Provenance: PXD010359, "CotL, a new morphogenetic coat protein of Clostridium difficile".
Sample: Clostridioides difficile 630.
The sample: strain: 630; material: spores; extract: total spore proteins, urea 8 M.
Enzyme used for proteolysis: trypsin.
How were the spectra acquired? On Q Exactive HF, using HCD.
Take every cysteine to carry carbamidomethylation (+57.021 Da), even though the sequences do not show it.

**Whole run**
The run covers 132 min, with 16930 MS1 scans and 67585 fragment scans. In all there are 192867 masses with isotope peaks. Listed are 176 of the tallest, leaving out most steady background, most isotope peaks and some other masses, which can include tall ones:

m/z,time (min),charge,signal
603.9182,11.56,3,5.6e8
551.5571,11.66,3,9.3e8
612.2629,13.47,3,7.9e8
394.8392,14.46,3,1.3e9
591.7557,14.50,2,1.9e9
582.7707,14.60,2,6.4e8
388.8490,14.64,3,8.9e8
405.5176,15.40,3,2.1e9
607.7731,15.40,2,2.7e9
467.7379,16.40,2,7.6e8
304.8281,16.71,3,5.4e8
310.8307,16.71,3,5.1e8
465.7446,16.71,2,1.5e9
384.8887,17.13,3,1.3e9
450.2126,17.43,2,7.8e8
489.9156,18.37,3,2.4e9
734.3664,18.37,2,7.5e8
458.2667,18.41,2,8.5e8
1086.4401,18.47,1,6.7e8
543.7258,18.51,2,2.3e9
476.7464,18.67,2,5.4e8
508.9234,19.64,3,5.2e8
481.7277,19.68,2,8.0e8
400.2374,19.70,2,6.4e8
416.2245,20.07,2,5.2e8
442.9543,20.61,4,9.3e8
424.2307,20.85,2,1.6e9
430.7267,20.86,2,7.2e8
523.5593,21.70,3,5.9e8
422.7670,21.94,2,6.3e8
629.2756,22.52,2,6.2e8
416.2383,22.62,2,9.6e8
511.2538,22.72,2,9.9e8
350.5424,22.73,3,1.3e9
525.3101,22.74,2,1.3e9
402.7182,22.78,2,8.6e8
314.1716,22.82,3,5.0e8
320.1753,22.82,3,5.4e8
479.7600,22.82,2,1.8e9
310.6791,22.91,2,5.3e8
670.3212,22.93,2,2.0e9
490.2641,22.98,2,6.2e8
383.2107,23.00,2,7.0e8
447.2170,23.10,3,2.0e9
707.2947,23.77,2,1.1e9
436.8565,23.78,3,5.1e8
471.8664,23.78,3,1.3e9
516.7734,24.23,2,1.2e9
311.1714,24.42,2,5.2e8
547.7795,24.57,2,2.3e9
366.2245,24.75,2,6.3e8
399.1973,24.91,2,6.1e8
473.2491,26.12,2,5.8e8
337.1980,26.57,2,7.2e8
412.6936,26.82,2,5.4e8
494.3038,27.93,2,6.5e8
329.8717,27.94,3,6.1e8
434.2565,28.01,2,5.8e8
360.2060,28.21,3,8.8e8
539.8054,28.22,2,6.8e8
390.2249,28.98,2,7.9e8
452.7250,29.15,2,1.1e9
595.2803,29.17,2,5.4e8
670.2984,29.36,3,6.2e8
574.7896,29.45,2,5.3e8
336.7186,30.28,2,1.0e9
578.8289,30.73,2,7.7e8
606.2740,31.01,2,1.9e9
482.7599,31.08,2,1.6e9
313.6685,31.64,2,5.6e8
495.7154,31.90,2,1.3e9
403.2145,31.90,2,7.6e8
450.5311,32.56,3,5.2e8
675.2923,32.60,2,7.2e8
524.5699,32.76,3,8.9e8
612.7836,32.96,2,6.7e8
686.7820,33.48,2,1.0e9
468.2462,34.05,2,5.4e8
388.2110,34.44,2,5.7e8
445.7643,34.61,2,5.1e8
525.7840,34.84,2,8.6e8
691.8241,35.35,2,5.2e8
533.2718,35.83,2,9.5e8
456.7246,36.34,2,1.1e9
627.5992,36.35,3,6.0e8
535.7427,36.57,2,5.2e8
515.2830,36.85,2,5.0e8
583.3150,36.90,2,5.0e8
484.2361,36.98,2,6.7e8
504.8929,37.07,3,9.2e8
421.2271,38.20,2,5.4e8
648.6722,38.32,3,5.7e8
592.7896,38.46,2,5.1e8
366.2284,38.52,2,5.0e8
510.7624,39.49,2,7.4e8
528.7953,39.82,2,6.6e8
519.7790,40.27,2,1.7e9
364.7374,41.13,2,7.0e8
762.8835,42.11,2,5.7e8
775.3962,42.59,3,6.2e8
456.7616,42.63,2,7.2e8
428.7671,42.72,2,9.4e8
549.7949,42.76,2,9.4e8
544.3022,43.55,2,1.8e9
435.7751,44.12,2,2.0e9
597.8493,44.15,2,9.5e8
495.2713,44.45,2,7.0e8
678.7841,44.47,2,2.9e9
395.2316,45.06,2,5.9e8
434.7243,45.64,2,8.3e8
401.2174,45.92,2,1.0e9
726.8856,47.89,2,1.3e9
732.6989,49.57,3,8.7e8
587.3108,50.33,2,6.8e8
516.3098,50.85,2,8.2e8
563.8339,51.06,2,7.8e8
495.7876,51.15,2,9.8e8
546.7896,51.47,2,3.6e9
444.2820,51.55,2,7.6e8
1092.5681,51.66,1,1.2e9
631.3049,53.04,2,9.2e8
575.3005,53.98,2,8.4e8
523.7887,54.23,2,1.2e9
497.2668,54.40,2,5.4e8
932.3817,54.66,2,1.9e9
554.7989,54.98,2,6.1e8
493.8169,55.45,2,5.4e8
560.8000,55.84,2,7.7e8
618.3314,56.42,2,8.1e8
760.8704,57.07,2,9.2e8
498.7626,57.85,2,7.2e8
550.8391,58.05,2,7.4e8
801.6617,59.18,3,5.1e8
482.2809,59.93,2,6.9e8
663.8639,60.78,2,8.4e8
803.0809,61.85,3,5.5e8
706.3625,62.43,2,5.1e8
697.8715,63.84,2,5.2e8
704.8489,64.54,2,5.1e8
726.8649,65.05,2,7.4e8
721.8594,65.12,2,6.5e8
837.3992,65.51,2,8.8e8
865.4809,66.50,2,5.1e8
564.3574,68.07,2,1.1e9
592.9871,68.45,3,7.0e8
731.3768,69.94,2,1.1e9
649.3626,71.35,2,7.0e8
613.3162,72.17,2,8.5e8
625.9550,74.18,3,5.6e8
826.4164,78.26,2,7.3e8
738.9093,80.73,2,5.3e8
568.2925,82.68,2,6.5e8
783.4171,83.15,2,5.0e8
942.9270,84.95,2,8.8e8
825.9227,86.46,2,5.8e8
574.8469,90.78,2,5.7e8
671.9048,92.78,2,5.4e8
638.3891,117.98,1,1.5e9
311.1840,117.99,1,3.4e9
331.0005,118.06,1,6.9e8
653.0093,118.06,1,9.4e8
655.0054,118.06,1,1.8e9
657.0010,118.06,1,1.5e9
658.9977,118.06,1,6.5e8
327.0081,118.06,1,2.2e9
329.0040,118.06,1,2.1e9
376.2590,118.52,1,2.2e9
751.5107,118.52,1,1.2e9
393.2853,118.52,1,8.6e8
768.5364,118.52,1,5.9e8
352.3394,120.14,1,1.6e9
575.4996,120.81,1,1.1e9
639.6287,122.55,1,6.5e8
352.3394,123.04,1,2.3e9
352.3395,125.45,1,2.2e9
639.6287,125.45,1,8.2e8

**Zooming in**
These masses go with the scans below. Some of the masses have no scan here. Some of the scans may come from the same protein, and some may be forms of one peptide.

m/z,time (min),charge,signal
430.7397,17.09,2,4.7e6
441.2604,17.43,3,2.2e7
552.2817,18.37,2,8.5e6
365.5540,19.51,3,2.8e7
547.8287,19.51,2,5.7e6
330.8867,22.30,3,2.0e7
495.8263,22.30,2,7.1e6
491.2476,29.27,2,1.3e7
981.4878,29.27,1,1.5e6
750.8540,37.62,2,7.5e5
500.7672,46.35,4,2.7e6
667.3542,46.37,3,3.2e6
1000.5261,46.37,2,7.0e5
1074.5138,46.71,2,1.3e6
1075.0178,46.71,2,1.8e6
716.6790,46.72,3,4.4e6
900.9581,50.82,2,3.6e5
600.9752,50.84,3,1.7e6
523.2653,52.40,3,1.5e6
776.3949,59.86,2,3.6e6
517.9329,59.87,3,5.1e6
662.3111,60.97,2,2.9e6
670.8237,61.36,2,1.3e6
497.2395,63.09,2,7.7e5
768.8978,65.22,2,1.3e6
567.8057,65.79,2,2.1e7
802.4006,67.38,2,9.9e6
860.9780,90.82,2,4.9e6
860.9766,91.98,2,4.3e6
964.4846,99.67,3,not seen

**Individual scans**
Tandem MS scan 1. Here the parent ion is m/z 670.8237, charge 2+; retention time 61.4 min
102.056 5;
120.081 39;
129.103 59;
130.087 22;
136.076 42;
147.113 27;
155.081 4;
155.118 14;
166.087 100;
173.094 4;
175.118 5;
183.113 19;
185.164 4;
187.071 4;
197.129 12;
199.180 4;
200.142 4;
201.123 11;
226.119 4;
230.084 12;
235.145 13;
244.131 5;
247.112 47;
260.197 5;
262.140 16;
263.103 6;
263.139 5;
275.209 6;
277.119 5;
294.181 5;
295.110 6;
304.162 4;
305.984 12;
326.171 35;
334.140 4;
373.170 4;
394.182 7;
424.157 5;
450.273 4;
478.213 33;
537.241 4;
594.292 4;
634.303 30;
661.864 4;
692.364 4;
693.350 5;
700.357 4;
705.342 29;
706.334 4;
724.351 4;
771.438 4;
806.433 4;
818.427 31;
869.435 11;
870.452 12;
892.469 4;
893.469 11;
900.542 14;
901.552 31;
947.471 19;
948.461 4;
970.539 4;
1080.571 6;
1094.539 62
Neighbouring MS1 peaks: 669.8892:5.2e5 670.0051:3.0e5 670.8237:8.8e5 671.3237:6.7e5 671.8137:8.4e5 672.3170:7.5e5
Peptide candidates:
* VM(+15.99)FELAGVSEDK (confident, 99%)
Protein: Large ribosomal subunit protein uL16 (rplP, Q18CG4)
Peaks accounted for:
| m/z | ion |
|---|---|
| 102.056 | imm(E) |
| 120.081 | imm(F) |
| 129.103 | y1-18 |
| 130.087 | y1-17 |
| 147.113 | y1 |
| 183.113 | b2-64 |
| 244.131 | y2-18 |
| 247.112 | b2 |
| 262.140 | y2 |
| 373.170 | y3-18 |
| 394.182 | b3 |
| 424.157 | int M(+15.99)FE |
| 478.213 | y4 |
| 537.241 | int M(+15.99)FEL |
| 634.303 | y6 |
| 705.342 | y7 |
| 818.427 | y8 |
| 947.471 | y9 |
| 1094.539 | y10 |

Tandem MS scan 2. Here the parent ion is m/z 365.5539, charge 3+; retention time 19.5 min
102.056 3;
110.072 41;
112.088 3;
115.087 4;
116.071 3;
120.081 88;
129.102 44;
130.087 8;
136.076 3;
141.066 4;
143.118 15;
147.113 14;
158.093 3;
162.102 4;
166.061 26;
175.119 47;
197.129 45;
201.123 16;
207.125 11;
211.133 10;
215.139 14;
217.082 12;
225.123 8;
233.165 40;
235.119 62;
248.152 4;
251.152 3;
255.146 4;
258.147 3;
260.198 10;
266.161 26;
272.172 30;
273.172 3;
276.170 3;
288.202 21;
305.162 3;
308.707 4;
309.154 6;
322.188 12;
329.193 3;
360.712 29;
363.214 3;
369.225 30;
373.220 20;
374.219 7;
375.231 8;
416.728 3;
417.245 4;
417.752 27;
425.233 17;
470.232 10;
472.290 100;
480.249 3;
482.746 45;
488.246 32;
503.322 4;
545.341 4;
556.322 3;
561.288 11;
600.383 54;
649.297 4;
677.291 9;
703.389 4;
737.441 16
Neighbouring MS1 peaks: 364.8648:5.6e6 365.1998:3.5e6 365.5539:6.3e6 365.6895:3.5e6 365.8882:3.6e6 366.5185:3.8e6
Peptide candidates:
* IFPHKPVTR (confident, 99%)
Protein: Large ribosomal subunit protein uL16 (rplP, Q18CG4)
Peaks accounted for:
| m/z | ion |
|---|---|
| 110.072 | imm(H) |
| 112.088 | imm(R-17) |
| 120.081 | imm(F) |
| 158.093 | y1-17 |
| 175.119 | y1 |
| 197.129 | int PV |
| 201.123 | int VT |
| 207.125 | int PH-28 |
| 233.165 | a2 |
| 235.119 | int PH |
| 266.161 | int HK |
| 276.170 | y2 |
| 360.712 | b6^2 |
| 363.214 | int PHK |
| 369.225 | y6^2 |
| 375.231 | y3 |
| 417.752 | y7^2 |
| 472.290 | y4 |
| 600.383 | y5 |
| 703.389 | b6-17 |
| 737.441 | y6 |

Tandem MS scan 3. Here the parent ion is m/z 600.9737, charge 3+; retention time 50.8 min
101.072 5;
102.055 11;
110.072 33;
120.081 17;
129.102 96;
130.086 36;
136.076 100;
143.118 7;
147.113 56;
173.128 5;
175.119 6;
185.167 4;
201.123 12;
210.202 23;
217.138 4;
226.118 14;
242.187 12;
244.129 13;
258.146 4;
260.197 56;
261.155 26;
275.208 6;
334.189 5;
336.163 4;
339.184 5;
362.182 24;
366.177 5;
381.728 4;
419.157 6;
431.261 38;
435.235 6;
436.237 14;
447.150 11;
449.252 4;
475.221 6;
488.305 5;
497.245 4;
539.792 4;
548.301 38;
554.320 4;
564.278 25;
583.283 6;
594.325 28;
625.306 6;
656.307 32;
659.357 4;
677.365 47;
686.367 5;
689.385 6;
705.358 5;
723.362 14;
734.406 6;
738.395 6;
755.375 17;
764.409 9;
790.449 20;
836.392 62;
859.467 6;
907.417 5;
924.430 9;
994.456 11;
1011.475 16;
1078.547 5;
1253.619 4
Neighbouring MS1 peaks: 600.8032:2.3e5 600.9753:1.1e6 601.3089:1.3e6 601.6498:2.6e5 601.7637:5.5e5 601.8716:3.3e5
Peptide candidates:
* LPTHVEISSNEYGLNK (confident, 99%)
Protein: mRNA interferase (EndoA, Q180V9)
Peaks accounted for:
| m/z | ion |
|---|---|
| 102.055 | imm(E) |
| 110.072 | imm(H) |
| 129.102 | y1-18 |
| 130.086 | y1-17 |
| 136.076 | imm(Y) |
| 147.113 | y1 |
| 173.128 | int IS-28 |
| 201.123 | int IS |
| 244.129 | y2-17 |
| 261.155 | y2 |
| 339.184 | b6^2 |
| 362.182 | y6^2 |
| 366.177 | int HVE |
| 431.261 | y4 |
| 435.235 | int PTHV |
| 449.252 | b4 |
| 497.245 | y9-18^2 |
| 564.278 | int PTHVE |
| 594.325 | y5 |
| 659.357 | b6-18 |
| 677.365 | b6 |
| 705.358 | y6-18 |
| 723.362 | y6 |
| 790.449 | b7 |
| 859.467 | b8-18 |
| 907.417 | y8-17 |
| 924.430 | y8 |
| 994.456 | y9-17 |
| 1011.475 | y9 |
| 1078.547 | b10 |
| 1253.619 | y11 |

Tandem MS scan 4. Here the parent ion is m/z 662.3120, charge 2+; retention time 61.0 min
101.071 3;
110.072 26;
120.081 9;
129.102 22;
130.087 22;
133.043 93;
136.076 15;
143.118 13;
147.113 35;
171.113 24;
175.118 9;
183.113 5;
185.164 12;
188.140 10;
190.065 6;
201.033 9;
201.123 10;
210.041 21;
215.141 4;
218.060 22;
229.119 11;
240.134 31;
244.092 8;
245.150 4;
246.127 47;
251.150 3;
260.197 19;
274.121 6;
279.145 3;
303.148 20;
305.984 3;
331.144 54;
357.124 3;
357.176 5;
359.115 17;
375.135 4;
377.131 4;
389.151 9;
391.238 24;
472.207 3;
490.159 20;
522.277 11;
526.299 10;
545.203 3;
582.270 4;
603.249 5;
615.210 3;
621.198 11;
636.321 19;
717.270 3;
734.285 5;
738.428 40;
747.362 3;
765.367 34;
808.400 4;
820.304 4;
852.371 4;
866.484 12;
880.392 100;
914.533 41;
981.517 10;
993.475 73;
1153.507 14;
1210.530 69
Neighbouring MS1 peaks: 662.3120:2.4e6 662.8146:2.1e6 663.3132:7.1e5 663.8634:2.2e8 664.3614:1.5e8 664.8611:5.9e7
Peptide candidates:
* IGCLDENMMIK (confident, 99%)
Protein: mRNA interferase (EndoA, Q180V9)
Peaks accounted for:
| m/z | ion |
|---|---|
| 129.102 | y1-18 |
| 130.087 | y1-17 |
| 133.043 | imm(C(cam)) |
| 143.118 | a2 |
| 147.113 | y1 |
| 171.113 | b2 |
| 190.065 | int GC-28 |
| 201.123 | int LD-28 |
| 218.060 | int GC |
| 229.119 | int LD |
| 244.092 | int EN |
| 246.127 | int CL-28 |
| 260.197 | y2 |
| 274.121 | int CL |
| 303.148 | a3 |
| 331.144 | b3 |
| 357.124 | int ENM-18 |
| 375.135 | int ENM |
| 377.131 | int NMM |
| 389.151 | int CLD |
| 391.238 | y3 |
| 472.207 | int LDEN |
| 490.159 | int DENM |
| 522.277 | y4 |
| 636.321 | y5 |
| 765.367 | y6 |
| 880.392 | y7 |
| 993.475 | y8 |
| 1153.507 | y9 |
| 1210.530 | y10 |

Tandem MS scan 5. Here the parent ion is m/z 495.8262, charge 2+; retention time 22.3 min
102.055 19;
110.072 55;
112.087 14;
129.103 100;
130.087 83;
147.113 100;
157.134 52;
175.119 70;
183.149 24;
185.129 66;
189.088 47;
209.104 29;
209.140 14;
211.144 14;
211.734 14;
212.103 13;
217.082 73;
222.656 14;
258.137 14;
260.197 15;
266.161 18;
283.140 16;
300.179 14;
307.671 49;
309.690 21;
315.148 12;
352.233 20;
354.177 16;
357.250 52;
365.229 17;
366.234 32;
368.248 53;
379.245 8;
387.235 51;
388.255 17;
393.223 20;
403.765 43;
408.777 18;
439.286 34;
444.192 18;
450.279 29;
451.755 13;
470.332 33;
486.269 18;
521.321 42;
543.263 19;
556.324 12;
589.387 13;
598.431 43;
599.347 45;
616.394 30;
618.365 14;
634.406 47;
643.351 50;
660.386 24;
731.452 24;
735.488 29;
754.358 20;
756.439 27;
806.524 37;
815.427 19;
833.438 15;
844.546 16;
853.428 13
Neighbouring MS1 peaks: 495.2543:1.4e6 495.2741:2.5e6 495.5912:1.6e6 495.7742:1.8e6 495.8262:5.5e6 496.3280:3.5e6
Peptide candidates:
* LAAHKLPIK (confident, 99%)
Protein: Large ribosomal subunit protein uL16 (rplP, Q18CG4)
Peaks accounted for:
| m/z | ion |
|---|---|
| 110.072 | imm(H) |
| 129.103 | y1-18 |
| 130.087 | y1-17 |
| 147.113 | y1 |
| 157.134 | a2 |
| 183.149 | int LP-28 |
| 185.129 | b2 |
| 209.104 | int AH |
| 211.144 | int LP |
| 260.197 | y2 |
| 266.161 | int HK |
| 357.250 | y3 |
| 365.229 | a4 |
| 366.234 | b7^2 |
| 368.248 | y6^2 |
| 379.245 | int HKL |
| 393.223 | b4 |
| 403.765 | y7^2 |
| 439.286 | y8^2 |
| 470.332 | y4 |
| 521.321 | b5 |
| 598.431 | y5 |
| 616.394 | b6-18 |
| 634.406 | b6 |
| 731.452 | b7 |
| 735.488 | y6 |
| 806.524 | y7 |
| 844.546 | b8 |

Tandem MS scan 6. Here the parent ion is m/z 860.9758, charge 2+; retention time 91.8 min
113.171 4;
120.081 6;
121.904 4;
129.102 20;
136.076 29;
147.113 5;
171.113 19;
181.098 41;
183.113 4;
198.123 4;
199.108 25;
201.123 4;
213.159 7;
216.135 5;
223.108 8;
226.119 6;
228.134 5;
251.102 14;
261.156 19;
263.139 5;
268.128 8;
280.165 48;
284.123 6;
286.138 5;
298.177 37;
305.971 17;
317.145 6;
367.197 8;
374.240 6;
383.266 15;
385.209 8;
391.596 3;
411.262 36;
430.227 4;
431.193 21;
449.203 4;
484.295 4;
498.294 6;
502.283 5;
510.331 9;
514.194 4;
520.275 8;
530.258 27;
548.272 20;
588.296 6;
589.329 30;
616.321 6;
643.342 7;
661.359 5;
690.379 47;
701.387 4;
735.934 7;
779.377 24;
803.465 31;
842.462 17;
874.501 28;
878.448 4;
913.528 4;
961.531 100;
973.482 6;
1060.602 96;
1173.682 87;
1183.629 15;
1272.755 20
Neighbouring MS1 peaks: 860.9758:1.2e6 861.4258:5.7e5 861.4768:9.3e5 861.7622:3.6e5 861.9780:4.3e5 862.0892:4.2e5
Peptide candidates:
* YSPTVIVSAITSQINK (confident, 99%)
Protein: mRNA interferase (EndoA, Q180V9)
Peaks accounted for:
| m/z | ion |
|---|---|
| 129.102 | y1-18 |
| 136.076 | imm(Y) |
| 147.113 | y1 |
| 171.113 | int PT-28 |
| 181.098 | int PT-18 |
| 183.113 | int TV-18 |
| 199.108 | int PT |
| 201.123 | int TV |
| 213.159 | int VI |
| 223.108 | a2 |
| 228.134 | int IN |
| 251.102 | b2 |
| 261.156 | y2 |
| 268.128 | int SPT-18 |
| 280.165 | int PTV-18 |
| 286.138 | int SPT |
| 298.177 | int PTV |
| 317.145 | int TSQ |
| 374.240 | y3 |
| 385.209 | int SPTV |
| 411.262 | int PTVI |
| 430.227 | int ITSQ |
| 431.193 | b4-18 |
| 449.203 | b4 |
| 510.331 | int PTVIV |
| 520.275 | a5 |
| 530.258 | b5-18 |
| 548.272 | b5 |
| 589.329 | y5 |
| 643.342 | b6-18 |
| 661.359 | b6 |
| 690.379 | y6 |
| 735.934 | y14^2 |
| 803.465 | y7 |
| 874.501 | y8 |
| 961.531 | y9 |
| 1060.602 | y10 |
| 1173.682 | y11 |
| 1272.755 | y12 |

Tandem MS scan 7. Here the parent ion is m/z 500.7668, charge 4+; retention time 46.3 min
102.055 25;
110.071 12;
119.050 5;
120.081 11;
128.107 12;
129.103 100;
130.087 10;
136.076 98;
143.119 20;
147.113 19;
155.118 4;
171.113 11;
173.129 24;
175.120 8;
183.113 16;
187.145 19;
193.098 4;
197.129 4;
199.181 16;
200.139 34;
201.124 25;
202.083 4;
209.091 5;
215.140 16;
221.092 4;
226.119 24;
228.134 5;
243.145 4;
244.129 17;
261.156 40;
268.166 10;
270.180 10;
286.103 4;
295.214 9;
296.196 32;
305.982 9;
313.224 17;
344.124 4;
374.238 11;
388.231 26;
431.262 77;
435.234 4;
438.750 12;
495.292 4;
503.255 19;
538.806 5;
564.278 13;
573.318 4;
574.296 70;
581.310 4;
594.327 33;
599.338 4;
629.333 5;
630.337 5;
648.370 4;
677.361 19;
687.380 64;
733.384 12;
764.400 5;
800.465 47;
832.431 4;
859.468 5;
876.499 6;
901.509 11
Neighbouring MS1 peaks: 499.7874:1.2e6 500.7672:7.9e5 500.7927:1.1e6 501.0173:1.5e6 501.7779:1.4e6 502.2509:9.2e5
Compared with scan 3, the neutral mass is about 199.14 Da heavier. Shared peaks include that scan's y1, y2, y4 and y5. Shifted by that mass, divided by the ion's charge: scan 3's b6 to 876.499 (b8 here), b6^2 to 438.750 (b8^2 here).
Peptide candidates:
* AKLPTHVEISSNEYGLNK (confident, 99%)
Protein: mRNA interferase (EndoA, Q180V9)
Peaks accounted for:
| m/z | ion |
|---|---|
| 102.055 | imm(E) |
| 110.071 | imm(H) |
| 129.103 | y1-18 |
| 130.087 | y1-17 |
| 136.076 | imm(Y) |
| 143.119 | int GL-28 |
| 147.113 | y1 |
| 171.113 | int GL |
| 173.129 | int IS-28 |
| 183.113 | b2-17 |
| 193.098 | int YG-28 |
| 197.129 | b4-17^2 |
| 200.139 | b2 |
| 201.124 | int IS |
| 202.083 | int SN |
| 221.092 | int YG |
| 228.134 | int LN |
| 243.145 | y2-18 |
| 244.129 | y2-17 |
| 261.156 | y2 |
| 295.214 | b3-18 |
| 296.196 | b3-17 |
| 313.224 | b3 |
| 374.238 | y3 |
| 431.262 | y4 |
| 435.234 | int PTHV |
| 438.750 | b8^2 |
| 495.292 | b9^2 |
| 538.806 | b10^2 |
| 564.278 | int PTHVE |
| 573.318 | b11-18^2 |
| 594.327 | y5 |
| 630.337 | b12-18^2 |
| 677.361 | int PTHVEI |
| 859.468 | b8-17 |
| 876.499 | b8 |

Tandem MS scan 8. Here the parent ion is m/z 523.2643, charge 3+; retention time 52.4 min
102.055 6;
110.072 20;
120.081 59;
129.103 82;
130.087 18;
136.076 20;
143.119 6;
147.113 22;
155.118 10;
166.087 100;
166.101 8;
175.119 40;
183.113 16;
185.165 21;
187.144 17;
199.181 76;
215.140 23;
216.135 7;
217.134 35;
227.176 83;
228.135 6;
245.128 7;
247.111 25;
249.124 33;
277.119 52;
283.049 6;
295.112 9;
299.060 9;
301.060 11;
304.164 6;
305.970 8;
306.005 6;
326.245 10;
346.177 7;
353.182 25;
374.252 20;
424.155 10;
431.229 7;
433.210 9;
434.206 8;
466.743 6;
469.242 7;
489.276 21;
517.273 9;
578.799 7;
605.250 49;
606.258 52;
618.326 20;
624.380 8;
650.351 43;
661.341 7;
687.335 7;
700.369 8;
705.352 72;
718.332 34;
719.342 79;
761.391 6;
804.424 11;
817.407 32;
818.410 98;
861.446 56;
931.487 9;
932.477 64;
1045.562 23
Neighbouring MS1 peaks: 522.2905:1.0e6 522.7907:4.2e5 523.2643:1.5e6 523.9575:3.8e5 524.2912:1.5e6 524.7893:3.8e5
Relative to scan 1, this peptide measures about 227.14 Da heavier. Recurring here: scan 1's b2. Shifted by that mass: scan 1's y1 to 374.252 (y3 here), y2 to 489.276 (y4 here), y4 to 705.352 (y6 here), y6 to 861.446 (y8 here), y7 to 932.477 (y9 here).
Peptide candidates:
* VM(+15.99)FELAGVSEDKAR (confident, 99%)
Protein: Large ribosomal subunit protein uL16 (rplP, Q18CG4)
Peaks accounted for:
| m/z | ion |
|---|---|
| 102.055 | imm(E) |
| 120.081 | imm(F) |
| 175.119 | y1 |
| 183.113 | b2-64 |
| 228.135 | int AGV |
| 247.111 | b2 |
| 353.182 | y6^2 |
| 374.252 | y3 |
| 424.155 | int M(+15.99)FE |
| 431.229 | y8^2 |
| 466.743 | y9^2 |
| 489.276 | y4 |
| 578.799 | y11-18^2 |
| 618.326 | y5 |
| 661.341 | y12^2 |
| 687.335 | y6-18 |
| 700.369 | b7-64 |
| 705.352 | y6 |
| 804.424 | y7 |
| 861.446 | y8 |
| 932.477 | y9 |
| 1045.562 | y10 |

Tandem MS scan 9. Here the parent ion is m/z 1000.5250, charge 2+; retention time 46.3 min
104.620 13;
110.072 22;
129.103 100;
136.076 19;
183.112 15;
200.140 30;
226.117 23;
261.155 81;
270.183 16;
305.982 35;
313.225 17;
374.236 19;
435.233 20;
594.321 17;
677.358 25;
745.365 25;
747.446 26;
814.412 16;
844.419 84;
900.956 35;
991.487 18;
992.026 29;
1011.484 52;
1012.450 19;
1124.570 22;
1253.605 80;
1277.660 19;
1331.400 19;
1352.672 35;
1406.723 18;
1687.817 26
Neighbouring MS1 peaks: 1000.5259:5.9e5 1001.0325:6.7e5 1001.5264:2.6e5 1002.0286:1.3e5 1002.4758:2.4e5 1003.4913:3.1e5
Same neutral mass as scan 7, in a different charge state and at about the same time. The peaks in common include scan 7's b2, b3, y2, y3 and y5.
Peptide candidates:
* AKLPTHVEISSNEYGLNK (confident, 99%)
Protein: mRNA interferase (EndoA, Q180V9)
Peaks accounted for:
| m/z | ion |
|---|---|
| 110.072 | imm(H) |
| 129.103 | y1-18 |
| 136.076 | imm(Y) |
| 183.112 | b2-17 |
| 200.140 | b2 |
| 261.155 | y2 |
| 313.225 | b3 |
| 374.236 | y3 |
| 435.233 | int PTHV |
| 594.321 | y5 |
| 677.358 | int PTHVEI |
| 745.365 | y13^2 |
| 747.446 | b7 |
| 844.419 | y15^2 |
| 900.956 | y16^2 |
| 992.026 | prec-17^2 |
| 1011.484 | y9 |
| 1124.570 | y10 |
| 1253.605 | y11 |
| 1277.660 | b12 |
| 1352.672 | y12 |
| 1406.723 | b13 |
| 1687.817 | y15 |

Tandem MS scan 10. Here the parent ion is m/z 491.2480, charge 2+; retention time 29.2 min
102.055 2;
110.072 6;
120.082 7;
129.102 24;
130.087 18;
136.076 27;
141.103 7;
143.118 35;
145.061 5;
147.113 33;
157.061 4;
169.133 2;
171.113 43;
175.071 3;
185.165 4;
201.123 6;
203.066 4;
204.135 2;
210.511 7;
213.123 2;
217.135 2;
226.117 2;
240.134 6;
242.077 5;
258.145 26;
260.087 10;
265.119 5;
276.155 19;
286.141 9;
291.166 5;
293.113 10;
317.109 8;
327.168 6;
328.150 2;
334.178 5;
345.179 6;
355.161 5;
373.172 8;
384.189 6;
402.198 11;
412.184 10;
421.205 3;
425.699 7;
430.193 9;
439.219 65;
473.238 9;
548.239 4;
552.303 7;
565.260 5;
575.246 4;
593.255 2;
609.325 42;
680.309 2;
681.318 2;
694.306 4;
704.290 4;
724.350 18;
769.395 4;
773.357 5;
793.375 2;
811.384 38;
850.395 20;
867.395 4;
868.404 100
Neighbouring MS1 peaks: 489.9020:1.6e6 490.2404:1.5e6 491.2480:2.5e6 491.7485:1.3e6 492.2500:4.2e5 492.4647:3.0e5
Peptide candidates:
* LGSDGIYEK (confident, 99%)
Protein: ABC-type transport system, oligopeptide-family extracellular solute-binding protein (oppA, Q18A51)
Peaks accounted for:
| m/z | ion |
|---|---|
| 102.055 | imm(E) |
| 129.102 | y1-18 |
| 130.087 | y1-17 |
| 136.076 | imm(Y) |
| 143.118 | a2 |
| 145.061 | int GS |
| 147.113 | y1 |
| 171.113 | b2 |
| 175.071 | int SD-28 |
| 203.066 | int SD |
| 240.134 | b3-18 |
| 242.077 | int GSD-18 |
| 258.145 | b3 |
| 260.087 | int GSD |
| 265.119 | int YE-28 |
| 276.155 | y2 |
| 286.141 | int DGI |
| 293.113 | int YE |
| 317.109 | int GSDG |
| 334.178 | int GIY |
| 345.179 | a4 |
| 355.161 | b4-18 |
| 373.172 | b4 |
| 402.198 | a5 |
| 412.184 | b5-18 |
| 421.205 | y3-18 |
| 425.699 | y8-18^2 |
| 430.193 | b5 |
| 439.219 | y3 |
| 552.303 | y4 |
| 609.325 | y5 |
| 724.350 | y6 |
| 793.375 | y7-18 |
| 811.384 | y7 |
| 850.395 | y8-18 |
| 868.404 | y8 |

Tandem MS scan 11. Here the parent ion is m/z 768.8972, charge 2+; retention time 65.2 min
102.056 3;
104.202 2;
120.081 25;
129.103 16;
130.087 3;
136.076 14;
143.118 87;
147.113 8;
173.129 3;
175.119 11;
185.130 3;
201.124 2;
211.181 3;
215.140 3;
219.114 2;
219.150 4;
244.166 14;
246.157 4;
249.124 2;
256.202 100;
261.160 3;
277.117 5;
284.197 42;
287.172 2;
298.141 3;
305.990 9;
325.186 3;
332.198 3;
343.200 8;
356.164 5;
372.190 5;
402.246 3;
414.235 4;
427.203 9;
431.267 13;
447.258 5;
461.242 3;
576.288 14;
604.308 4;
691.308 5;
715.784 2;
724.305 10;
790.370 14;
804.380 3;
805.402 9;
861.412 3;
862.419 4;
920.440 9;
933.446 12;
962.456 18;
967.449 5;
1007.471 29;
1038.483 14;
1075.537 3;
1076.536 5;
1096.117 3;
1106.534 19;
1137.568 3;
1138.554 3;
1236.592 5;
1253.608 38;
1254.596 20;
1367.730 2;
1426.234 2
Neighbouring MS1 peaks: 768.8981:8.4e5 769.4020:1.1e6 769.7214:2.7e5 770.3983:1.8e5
Peptide candidates:
* LAFEITAGESDQVR with an M+1 precursor (fairly confident, 85%)
Protein: ABC-type transport system, oligopeptide-family extracellular solute-binding protein (oppA, Q18A51)
Peaks accounted for:
| m/z | ion |
|---|---|
| 102.056 | imm(E) |
| 120.081 | imm(F) |
| 175.119 | y1 |
| 185.130 | b2 |
| 332.198 | b3 |
| 402.246 | y3 |
| 461.242 | b4 |
| 604.308 | y5 |
| 790.370 | y7 |
| 861.412 | y8 |
| 862.419 | y8+i |
| 962.456 | y9 |
| 1075.537 | y10 |
| 1076.536 | y10+i |

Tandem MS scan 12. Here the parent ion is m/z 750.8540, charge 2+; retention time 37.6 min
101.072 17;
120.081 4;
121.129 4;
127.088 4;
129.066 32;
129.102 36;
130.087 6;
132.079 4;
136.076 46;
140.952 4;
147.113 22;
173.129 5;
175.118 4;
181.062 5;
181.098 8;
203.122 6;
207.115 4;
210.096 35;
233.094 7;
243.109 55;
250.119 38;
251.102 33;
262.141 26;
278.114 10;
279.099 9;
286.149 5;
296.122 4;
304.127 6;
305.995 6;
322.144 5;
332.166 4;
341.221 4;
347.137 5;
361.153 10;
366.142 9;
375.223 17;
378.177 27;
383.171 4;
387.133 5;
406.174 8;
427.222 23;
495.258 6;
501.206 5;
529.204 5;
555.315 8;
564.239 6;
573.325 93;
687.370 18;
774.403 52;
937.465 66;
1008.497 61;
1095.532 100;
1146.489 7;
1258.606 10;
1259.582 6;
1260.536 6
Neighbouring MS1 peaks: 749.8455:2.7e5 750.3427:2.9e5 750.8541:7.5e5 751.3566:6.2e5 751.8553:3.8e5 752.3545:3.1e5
Peptide candidates:
* GANYSAYSNPTIDK (confident, 99%)
Protein: ABC-type transport system, oligopeptide-family extracellular solute-binding protein (oppA, Q18A51)
Peaks accounted for:
| m/z | ion |
|---|---|
| 101.072 | a2 |
| 129.066 | b2 |
| 129.102 | y1-18 |
| 130.087 | y1-17 |
| 136.076 | imm(Y) |
| 147.113 | y1 |
| 233.094 | int YS-18 |
| 243.109 | b3 |
| 250.119 | int NY-28 |
| 251.102 | int YS |
| 262.141 | y2 |
| 278.114 | int NY |
| 375.223 | y3 |
| 378.177 | a4 |
| 406.174 | b4 |
| 427.222 | int PTID |
| 555.315 | y5-18 |
| 564.239 | b6 |
| 573.325 | y5 |
| 687.370 | y6 |
| 774.403 | y7 |
| 937.465 | y8 |
| 1008.497 | y9 |
| 1095.532 | y10 |
| 1258.606 | y11 |

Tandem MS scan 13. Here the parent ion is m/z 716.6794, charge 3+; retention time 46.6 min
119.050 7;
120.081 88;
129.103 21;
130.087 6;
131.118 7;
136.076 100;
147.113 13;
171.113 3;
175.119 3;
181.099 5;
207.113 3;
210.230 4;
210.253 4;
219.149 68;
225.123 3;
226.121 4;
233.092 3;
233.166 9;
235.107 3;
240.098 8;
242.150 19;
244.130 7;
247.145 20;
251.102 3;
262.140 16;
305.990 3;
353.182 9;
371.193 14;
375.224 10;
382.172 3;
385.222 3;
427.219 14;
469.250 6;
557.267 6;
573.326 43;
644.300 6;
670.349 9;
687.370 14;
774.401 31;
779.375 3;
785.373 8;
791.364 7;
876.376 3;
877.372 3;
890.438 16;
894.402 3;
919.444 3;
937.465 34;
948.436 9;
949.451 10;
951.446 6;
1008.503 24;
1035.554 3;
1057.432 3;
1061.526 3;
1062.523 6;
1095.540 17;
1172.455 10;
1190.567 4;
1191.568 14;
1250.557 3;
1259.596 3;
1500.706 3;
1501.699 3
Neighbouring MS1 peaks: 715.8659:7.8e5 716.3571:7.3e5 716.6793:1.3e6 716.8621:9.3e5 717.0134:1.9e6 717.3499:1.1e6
Relative to scan 12, the neutral mass is about 647.32 Da heavier. The peaks in common include that scan's y2, y3, y5, y6, y7, y8, y9 and y10. Moved by the same mass: scan 12's b3 to 890.438 (b9 here).
Peptide candidates:
* VFGTDKGANYSAYSNPTIDK (confident, 99%)
Protein: ABC-type transport system, oligopeptide-family extracellular solute-binding protein (oppA, Q18A51)
Peaks accounted for:
| m/z | ion |
|---|---|
| 120.081 | imm(F) |
| 129.103 | y1-18 |
| 130.087 | y1-17 |
| 136.076 | imm(Y) |
| 147.113 | y1 |
| 207.113 | int AY-28 |
| 219.149 | a2 |
| 233.092 | int YS-18 |
| 235.107 | int AY |
| 244.130 | y2-18 |
| 247.145 | b2 |
| 251.102 | int YS |
| 262.140 | y2 |
| 353.182 | b7^2 |
| 375.224 | y3 |
| 427.219 | int PTID |
| 573.326 | y5 |
| 687.370 | y6 |
| 774.401 | y7 |
| 890.438 | b9 |
| 937.465 | y8 |
| 951.446 | y18^2 |
| 1008.503 | y9 |
| 1095.540 | y10 |
| 1500.706 | y14 |
| 1501.699 | y14+i |

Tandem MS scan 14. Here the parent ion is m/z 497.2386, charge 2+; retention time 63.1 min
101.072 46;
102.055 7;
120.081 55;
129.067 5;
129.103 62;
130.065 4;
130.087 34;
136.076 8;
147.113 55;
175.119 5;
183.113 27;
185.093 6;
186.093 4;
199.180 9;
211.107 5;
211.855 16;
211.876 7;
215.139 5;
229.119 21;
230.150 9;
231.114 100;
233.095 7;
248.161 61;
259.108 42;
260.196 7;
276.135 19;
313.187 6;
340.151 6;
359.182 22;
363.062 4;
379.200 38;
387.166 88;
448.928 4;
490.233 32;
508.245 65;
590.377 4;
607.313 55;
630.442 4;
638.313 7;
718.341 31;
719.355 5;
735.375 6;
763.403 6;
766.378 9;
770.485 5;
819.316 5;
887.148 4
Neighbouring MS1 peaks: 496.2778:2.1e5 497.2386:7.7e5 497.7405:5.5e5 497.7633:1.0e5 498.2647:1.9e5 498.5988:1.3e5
Peptide candidates:
* (-17.03)-QFQVEMTK (confident, 99%)
Protein: ABC-type transport system, oligopeptide-family extracellular solute-binding protein (oppA, Q18A51)
Peaks accounted for:
| m/z | ion |
|---|---|
| 101.072 | imm(Q) |
| 102.055 | imm(E) |
| 120.081 | imm(F) |
| 129.103 | y1-18 |
| 130.087 | y1-17 |
| 147.113 | y1 |
| 211.107 | int VE-18 |
| 229.119 | int VE |
| 230.150 | y2-18 |
| 231.114 | a2 |
| 233.095 | int MT |
| 248.161 | y2 |
| 259.108 | b2 |
| 276.135 | int FQ |
| 359.182 | y6-18^2 |
| 379.200 | y3 |
| 387.166 | b3 |
| 490.233 | y4-18 |
| 508.245 | y4 |
| 607.313 | y5 |
| 718.341 | y6-17 |
| 735.375 | y6 |

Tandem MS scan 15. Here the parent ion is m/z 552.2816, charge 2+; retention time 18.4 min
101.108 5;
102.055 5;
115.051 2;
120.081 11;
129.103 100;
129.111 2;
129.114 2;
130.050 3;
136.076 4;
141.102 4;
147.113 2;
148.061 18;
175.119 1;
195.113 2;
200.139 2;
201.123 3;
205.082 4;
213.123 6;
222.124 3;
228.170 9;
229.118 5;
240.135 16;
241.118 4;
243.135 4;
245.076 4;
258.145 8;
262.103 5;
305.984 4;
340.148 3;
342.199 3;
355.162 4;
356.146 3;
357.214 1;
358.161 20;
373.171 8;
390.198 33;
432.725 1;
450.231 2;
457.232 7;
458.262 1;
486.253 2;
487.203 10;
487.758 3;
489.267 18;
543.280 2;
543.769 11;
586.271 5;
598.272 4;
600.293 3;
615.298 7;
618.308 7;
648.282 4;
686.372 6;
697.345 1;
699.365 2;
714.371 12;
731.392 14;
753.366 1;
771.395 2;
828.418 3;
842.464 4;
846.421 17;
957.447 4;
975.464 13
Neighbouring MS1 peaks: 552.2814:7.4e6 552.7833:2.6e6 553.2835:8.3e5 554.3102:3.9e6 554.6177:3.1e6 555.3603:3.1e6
Peptide candidates:
* KEDLEVKGGE (confident, 99%)
Protein: Large ribosomal subunit protein uL16 (rplP, Q18CG4)
Peaks accounted for:
| m/z | ion |
|---|---|
| 101.108 | a1 |
| 102.055 | imm(E) |
| 115.051 | int GG |
| 130.050 | y1-18 |
| 148.061 | y1 |
| 201.123 | int DL-28 |
| 205.082 | y2 |
| 228.170 | int VK |
| 229.118 | int DL |
| 240.135 | b2-18 |
| 241.118 | b2-17 |
| 243.135 | int LE |
| 245.076 | int ED |
| 258.145 | b2 |
| 262.103 | y3 |
| 340.148 | int EDL-18 |
| 342.199 | int LEV |
| 355.162 | b3-18 |
| 356.146 | b3-17 |
| 357.214 | int EVK |
| 358.161 | int EDL |
| 373.171 | b3 |
| 390.198 | y4 |
| 457.232 | int DLEV |
| 458.262 | a4 |
| 486.253 | b4 |
| 487.203 | int EDLE |
| 489.267 | y5 |
| 543.280 | prec-18^2 |
| 543.769 | prec-17^2 |
| 598.272 | b5-17 |
| 600.293 | y6-18 |
| 615.298 | b5 |
| 618.308 | y6 |
| 686.372 | a6 |
| 697.345 | b6-17 |
| 714.371 | b6 |
| 731.392 | y7 |
| 842.464 | b7 |
| 846.421 | y8 |
| 957.447 | y9-18 |
| 975.464 | y9 |

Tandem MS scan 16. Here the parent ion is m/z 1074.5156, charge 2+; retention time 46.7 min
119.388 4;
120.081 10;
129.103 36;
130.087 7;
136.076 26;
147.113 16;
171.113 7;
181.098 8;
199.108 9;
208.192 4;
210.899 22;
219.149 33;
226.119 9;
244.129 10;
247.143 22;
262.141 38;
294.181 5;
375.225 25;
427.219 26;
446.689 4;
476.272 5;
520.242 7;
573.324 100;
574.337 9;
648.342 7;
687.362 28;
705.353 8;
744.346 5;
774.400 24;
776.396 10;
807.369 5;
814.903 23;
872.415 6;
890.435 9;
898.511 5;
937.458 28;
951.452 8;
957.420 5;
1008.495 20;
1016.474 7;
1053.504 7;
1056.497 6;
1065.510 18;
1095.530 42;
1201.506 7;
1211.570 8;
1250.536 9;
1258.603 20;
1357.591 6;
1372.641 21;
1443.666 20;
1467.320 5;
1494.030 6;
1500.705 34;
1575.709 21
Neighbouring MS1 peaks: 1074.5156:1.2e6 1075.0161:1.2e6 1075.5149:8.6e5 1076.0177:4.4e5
Same neutral mass as scan 13, at another charge and at about the same time. The peaks in common include that scan's y5, y6, y7, y8, y9, y10, y14 and y18^2.
Peptide candidates:
* VFGTDKGANYSAYSNPTIDK (confident, 99%)
Protein: ABC-type transport system, oligopeptide-family extracellular solute-binding protein (oppA, Q18A51)
Peaks accounted for:
| m/z | ion |
|---|---|
| 120.081 | imm(F) |
| 129.103 | y1-18 |
| 130.087 | y1-17 |
| 136.076 | imm(Y) |
| 147.113 | y1 |
| 171.113 | int PT-28 |
| 181.098 | int PT-18 |
| 199.108 | int PT |
| 219.149 | a2 |
| 244.129 | y2-18 |
| 247.143 | b2 |
| 262.141 | y2 |
| 375.225 | y3 |
| 427.219 | int PTID |
| 476.272 | y4 |
| 520.242 | b5 |
| 573.324 | y5 |
| 648.342 | b6 |
| 687.362 | y6 |
| 705.353 | b7 |
| 774.400 | y7 |
| 776.396 | b8 |
| 814.903 | y15^2 |
| 872.415 | y16^2 |
| 890.435 | b9 |
| 937.458 | y8 |
| 951.452 | y18^2 |
| 1008.495 | y9 |
| 1016.474 | y19-17^2 |
| 1053.504 | b10 |
| 1065.510 | prec-18^2 |
| 1095.530 | y10 |
| 1211.570 | b12 |
| 1258.603 | y11 |
| 1357.591 | b13-17 |
| 1372.641 | y12 |
| 1443.666 | y13 |
| 1500.705 | y14 |
| 1575.709 | b15 |

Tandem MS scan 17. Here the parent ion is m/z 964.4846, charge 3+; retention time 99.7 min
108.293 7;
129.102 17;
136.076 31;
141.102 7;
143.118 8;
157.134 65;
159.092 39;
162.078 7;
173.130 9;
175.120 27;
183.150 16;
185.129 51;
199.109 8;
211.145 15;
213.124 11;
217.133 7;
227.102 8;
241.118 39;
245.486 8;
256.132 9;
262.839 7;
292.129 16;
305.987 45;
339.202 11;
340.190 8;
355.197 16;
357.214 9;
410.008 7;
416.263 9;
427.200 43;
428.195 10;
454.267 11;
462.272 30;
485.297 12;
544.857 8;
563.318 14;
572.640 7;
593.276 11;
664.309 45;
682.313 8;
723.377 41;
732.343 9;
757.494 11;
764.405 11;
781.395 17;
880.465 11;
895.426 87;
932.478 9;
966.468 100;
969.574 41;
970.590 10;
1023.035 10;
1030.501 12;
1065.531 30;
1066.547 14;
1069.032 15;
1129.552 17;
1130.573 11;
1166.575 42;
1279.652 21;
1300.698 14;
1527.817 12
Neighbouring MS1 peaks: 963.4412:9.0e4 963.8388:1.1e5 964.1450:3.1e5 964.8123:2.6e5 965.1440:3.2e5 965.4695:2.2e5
Peptide candidates: unidentified

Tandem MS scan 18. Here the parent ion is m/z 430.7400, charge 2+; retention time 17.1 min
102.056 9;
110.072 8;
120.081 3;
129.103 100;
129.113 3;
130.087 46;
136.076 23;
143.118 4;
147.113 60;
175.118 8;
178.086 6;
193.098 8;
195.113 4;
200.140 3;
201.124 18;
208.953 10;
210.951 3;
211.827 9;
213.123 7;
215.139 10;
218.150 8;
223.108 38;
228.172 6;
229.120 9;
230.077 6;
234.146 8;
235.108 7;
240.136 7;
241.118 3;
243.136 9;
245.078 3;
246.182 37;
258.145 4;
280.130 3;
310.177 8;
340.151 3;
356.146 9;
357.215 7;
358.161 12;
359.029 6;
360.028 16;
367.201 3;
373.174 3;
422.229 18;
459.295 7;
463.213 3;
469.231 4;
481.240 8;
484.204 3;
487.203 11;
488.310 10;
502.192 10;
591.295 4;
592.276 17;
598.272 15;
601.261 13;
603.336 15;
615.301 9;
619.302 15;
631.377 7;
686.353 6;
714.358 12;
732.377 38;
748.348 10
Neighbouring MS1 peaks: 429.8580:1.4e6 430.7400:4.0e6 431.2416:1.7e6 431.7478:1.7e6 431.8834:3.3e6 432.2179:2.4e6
Relative to scan 15, the neutral mass is about 243.08 Da lighter. Recurring here: scan 15's b2, b3 and b5. Moved by the same mass: that scan's y4 to 147.113 (y1 here), y5 to 246.182 (y2 here), y7 to 488.310 (y4 here), y8 to 603.336 (y5 here), y9 to 732.377 (y6 here).
Peptide candidates:
* KEDLEVK (confident, 99%)
Protein: Large ribosomal subunit protein uL16 (rplP, Q18CG4)
Peaks accounted for:
| m/z | ion |
|---|---|
| 102.056 | imm(E) |
| 129.103 | y1-18 |
| 130.087 | y1-17 |
| 147.113 | y1 |
| 228.172 | y2-18 |
| 240.136 | b2-18 |
| 241.118 | b2-17 |
| 246.182 | y2 |
| 258.145 | b2 |
| 340.151 | int EDL-18 |
| 356.146 | b3-17 |
| 357.215 | y3-18 |
| 358.161 | int EDL |
| 373.174 | b3 |
| 422.229 | prec-17^2 |
| 469.231 | b4-17 |
| 487.203 | int EDLE |
| 488.310 | y4 |
| 598.272 | b5-17 |
| 603.336 | y5 |
| 615.301 | b5 |
| 732.377 | y6 |

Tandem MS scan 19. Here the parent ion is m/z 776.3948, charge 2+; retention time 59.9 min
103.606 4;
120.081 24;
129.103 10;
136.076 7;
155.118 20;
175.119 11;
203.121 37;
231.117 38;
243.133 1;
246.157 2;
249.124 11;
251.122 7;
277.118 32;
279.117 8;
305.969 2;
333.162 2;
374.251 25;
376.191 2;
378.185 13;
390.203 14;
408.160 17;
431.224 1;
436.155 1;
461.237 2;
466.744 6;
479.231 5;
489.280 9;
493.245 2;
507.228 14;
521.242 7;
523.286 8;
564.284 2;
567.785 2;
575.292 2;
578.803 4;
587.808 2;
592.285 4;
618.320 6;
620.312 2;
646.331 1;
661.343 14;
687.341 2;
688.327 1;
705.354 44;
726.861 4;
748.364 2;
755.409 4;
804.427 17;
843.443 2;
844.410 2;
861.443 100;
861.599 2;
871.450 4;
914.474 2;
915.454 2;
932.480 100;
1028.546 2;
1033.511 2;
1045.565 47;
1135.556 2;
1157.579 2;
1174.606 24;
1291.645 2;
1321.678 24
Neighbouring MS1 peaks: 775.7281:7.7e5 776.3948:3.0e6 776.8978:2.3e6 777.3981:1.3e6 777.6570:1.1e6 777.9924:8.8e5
Relative to scan 8, this peptide measures about 16.00 Da lighter. Recurring here: scan 8's y6, y7, y8, y8^2, y9, y9^2, y10 and y12^2. Shifted by that mass: scan 8's b2 to 231.117.
Peptide candidates:
* VMFELAGVSEDKAR (confident, 99%)
Protein: Large ribosomal subunit protein uL16 (rplP, Q18CG4)
Peaks accounted for:
| m/z | ion |
|---|---|
| 120.081 | imm(F) |
| 175.119 | y1 |
| 203.121 | a2 |
| 231.117 | b2 |
| 243.133 | int EL |
| 246.157 | y2 |
| 249.124 | int FE-28 |
| 251.122 | int MF-28 |
| 277.118 | int FE |
| 279.117 | int MF |
| 374.251 | y3 |
| 378.185 | b3 |
| 390.203 | int FEL |
| 408.160 | int MFE |
| 431.224 | y8^2 |
| 461.237 | int FELA |
| 466.744 | y9^2 |
| 479.231 | a4 |
| 489.280 | y4 |
| 507.228 | b4 |
| 521.242 | int MFEL |
| 523.286 | y10^2 |
| 578.803 | y11-18^2 |
| 587.808 | y11^2 |
| 618.320 | y5 |
| 620.312 | b5 |
| 661.343 | y12^2 |
| 687.341 | y6-18 |
| 688.327 | y6-17 |
| 705.354 | y6 |
| 726.861 | y13^2 |
| 748.364 | b7 |
| 804.427 | y7 |
| 844.410 | y8-17 |
| 861.443 | y8 |
| 914.474 | y9-18 |
| 915.454 | y9-17 |
| 932.480 | y9 |
| 1028.546 | y10-17 |
| 1045.565 | y10 |
| 1157.579 | y11-17 |
| 1174.606 | y11 |
| 1321.678 | y12 |

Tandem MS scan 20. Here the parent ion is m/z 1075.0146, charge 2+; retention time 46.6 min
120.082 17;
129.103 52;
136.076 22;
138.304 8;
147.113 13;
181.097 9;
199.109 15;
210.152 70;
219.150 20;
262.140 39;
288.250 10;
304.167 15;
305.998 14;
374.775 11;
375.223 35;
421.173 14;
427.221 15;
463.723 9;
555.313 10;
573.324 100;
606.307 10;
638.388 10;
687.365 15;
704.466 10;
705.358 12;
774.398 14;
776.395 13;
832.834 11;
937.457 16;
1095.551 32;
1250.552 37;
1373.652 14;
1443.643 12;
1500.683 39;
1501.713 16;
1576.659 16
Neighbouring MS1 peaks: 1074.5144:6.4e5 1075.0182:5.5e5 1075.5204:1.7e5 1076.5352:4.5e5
Peptide candidates:
* VFGTDKGANYSAYSNPTIDK with an M+1 precursor (confident, 99%)
Protein: ABC-type transport system, oligopeptide-family extracellular solute-binding protein (oppA, Q18A51)
Peaks accounted for:
| m/z | ion |
|---|---|
| 120.082 | imm(F) |
| 129.103 | y1-18 |
| 136.076 | imm(Y) |
| 147.113 | y1 |
| 181.097 | int PT-18 |
| 199.109 | int PT |
| 219.150 | a2 |
| 262.140 | y2 |
| 304.167 | b3 |
| 375.223 | y3 |
| 421.173 | int FGTD |
| 427.221 | int PTID |
| 555.313 | y5-18 |
| 573.324 | y5 |
| 687.365 | y6 |
| 705.358 | b7 |
| 774.398 | y7 |
| 776.395 | b8 |
| 937.457 | y8 |
| 1443.643 | b14-18 |
| 1500.683 | y14 |

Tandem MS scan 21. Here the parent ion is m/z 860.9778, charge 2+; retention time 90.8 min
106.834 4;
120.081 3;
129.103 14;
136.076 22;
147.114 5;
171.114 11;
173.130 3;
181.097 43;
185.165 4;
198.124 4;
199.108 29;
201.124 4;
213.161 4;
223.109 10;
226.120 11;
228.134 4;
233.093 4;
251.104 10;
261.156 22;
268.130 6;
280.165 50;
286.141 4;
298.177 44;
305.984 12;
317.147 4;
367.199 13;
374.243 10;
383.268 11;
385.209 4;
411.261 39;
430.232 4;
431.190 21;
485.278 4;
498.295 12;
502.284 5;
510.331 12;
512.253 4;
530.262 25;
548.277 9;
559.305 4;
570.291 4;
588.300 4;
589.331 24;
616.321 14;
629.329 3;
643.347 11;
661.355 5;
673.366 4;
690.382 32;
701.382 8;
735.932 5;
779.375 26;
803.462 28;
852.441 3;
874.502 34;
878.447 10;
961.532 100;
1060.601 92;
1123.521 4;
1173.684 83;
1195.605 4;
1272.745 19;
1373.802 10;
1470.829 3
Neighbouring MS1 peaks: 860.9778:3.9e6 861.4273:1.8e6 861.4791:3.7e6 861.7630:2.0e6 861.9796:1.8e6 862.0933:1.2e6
The same precursor as scan 6. The peaks in common include that scan's y6, y7, y8, y9, y10, y11, y12 and y14^2.
Peptide candidates:
* YSPTVIVSAITSQINK (confident, 99%)
Protein: mRNA interferase (EndoA, Q180V9)
Peaks accounted for:
| m/z | ion |
|---|---|
| 129.103 | y1-18 |
| 136.076 | imm(Y) |
| 147.114 | y1 |
| 171.114 | int PT-28 |
| 173.130 | int TV-28 |
| 181.097 | int PT-18 |
| 185.165 | int VI-28 |
| 199.108 | int PT |
| 201.124 | int TV |
| 213.161 | int VI |
| 223.109 | a2 |
| 228.134 | int IN |
| 233.093 | b2-18 |
| 251.104 | b2 |
| 261.156 | y2 |
| 268.130 | int SPT-18 |
| 280.165 | int PTV-18 |
| 286.141 | int SPT |
| 298.177 | int PTV |
| 317.147 | int TSQ |
| 374.243 | y3 |
| 385.209 | int SPTV |
| 411.261 | int PTVI |
| 430.232 | int ITSQ |
| 431.190 | b4-18 |
| 485.278 | y4-17 |
| 510.331 | int PTVIV |
| 530.262 | b5-18 |
| 548.277 | b5 |
| 589.331 | y5 |
| 643.347 | b6-18 |
| 661.355 | b6 |
| 690.382 | y6 |
| 735.932 | y14^2 |
| 803.462 | y7 |
| 874.502 | y8 |
| 961.532 | y9 |
| 1060.601 | y10 |
| 1173.684 | y11 |
| 1272.745 | y12 |
| 1373.802 | y13 |

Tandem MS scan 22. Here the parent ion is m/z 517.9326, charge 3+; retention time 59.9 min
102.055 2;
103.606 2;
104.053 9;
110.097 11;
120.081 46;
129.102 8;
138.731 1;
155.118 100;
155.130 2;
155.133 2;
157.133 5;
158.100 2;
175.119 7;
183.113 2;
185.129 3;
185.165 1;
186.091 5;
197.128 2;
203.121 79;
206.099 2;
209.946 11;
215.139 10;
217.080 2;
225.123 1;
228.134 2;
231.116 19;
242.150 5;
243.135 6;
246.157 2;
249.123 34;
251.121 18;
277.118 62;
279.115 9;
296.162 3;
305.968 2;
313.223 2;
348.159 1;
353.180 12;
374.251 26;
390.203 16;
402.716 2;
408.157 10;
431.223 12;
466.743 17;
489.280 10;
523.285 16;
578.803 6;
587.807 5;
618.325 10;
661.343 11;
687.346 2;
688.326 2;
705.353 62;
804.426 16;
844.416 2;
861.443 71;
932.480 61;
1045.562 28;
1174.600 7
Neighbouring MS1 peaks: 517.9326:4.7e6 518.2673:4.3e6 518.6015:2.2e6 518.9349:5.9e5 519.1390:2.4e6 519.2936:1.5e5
The same neutral mass as scan 19, in a different charge state and at about the same time. The peaks in common include that scan's y8^2, y9, y9^2, y10, y10^2, y11, y11^2 and y12^2.
Peptide candidates:
* VMFELAGVSEDKAR (confident, 99%)
Protein: Large ribosomal subunit protein uL16 (rplP, Q18CG4)
Peaks accounted for:
| m/z | ion |
|---|---|
| 102.055 | imm(E) |
| 104.053 | imm(M) |
| 120.081 | imm(F) |
| 157.133 | int LA-28 |
| 175.119 | y1 |
| 185.129 | int LA |
| 203.121 | a2 |
| 215.139 | int EL-28 |
| 217.080 | int SE |
| 225.123 | int EL-18 |
| 228.134 | int AGV |
| 231.116 | b2 |
| 242.150 | int LAG |
| 243.135 | int EL |
| 246.157 | y2 |
| 249.123 | int FE-28 |
| 251.121 | int MF-28 |
| 277.118 | int FE |
| 279.115 | int MF |
| 353.180 | y6^2 |
| 374.251 | y3 |
| 390.203 | int FEL |
| 402.716 | y7^2 |
| 408.157 | int MFE |
| 431.223 | y8^2 |
| 466.743 | y9^2 |
| 489.280 | y4 |
| 523.285 | y10^2 |
| 578.803 | y11-18^2 |
| 587.807 | y11^2 |
| 618.325 | y5 |
| 661.343 | y12^2 |
| 687.346 | y6-18 |
| 688.326 | y6-17 |
| 705.353 | y6 |
| 804.426 | y7 |
| 844.416 | y8-17 |
| 861.443 | y8 |
| 932.480 | y9 |
| 1045.562 | y10 |
| 1174.600 | y11 |

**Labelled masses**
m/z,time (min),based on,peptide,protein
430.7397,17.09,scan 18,KEDLEVK,rplP
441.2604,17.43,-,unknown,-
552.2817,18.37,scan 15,KEDLEVKGGE,rplP
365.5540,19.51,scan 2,IFPHKPVTR,rplP
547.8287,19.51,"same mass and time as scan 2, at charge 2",IFPHKPVTR,rplP
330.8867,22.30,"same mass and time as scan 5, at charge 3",LAAHKLPIK,rplP
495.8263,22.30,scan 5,LAAHKLPIK,rplP
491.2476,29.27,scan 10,LGSDGIYEK,oppA
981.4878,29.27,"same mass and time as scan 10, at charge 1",LGSDGIYEK,oppA
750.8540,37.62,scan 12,GANYSAYSNPTIDK,oppA
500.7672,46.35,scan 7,AKLPTHVEISSNEYGLNK,EndoA
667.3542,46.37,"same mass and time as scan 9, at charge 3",AKLPTHVEISSNEYGLNK,EndoA
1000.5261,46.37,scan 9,AKLPTHVEISSNEYGLNK,EndoA
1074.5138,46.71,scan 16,VFGTDKGANYSAYSNPTIDK,oppA
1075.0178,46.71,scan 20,VFGTDKGANYSAYSNPTIDK with an M+1 precursor,oppA
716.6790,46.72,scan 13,VFGTDKGANYSAYSNPTIDK,oppA
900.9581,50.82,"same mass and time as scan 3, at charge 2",LPTHVEISSNEYGLNK,EndoA
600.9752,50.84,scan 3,LPTHVEISSNEYGLNK,EndoA
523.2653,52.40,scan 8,VM(+15.99)FELAGVSEDKAR,rplP
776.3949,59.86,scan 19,VMFELAGVSEDKAR,rplP
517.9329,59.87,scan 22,VMFELAGVSEDKAR,rplP
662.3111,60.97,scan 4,IGCLDENMMIK,EndoA
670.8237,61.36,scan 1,VM(+15.99)FELAGVSEDK,rplP
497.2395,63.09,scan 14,(-17.03)-QFQVEMTK,oppA
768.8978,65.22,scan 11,LAFEITAGESDQVR with an M+1 precursor,oppA
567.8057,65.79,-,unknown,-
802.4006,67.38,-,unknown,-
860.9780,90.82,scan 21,YSPTVIVSAITSQINK,EndoA
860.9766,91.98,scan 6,YSPTVIVSAITSQINK,EndoA
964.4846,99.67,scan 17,unknown,-

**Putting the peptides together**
- Scans 1, 2, 5, 8, 15, 18, 19 and 22: 6 peptides of Large ribosomal subunit protein uL16 (rplP, Q18CG4). These scans cover residues 68-76, 102-115, 120-128 and 134-143 of its 143 residues.
- Scans 3, 4, 6, 7, 9 and 21: 4 peptides of mRNA interferase (EndoA, Q180V9). These scans cover residues 42-75 and 96-106 of its 120 residues.
- Scans 10, 11, 12, 13, 14, 16 and 20: 5 peptides of ABC-type transport system, oligopeptide-family extracellular solute-binding protein (oppA, Q18A51). These scans cover residues 353-361, 366-379, 430-449 and 469-476 of its 522 residues.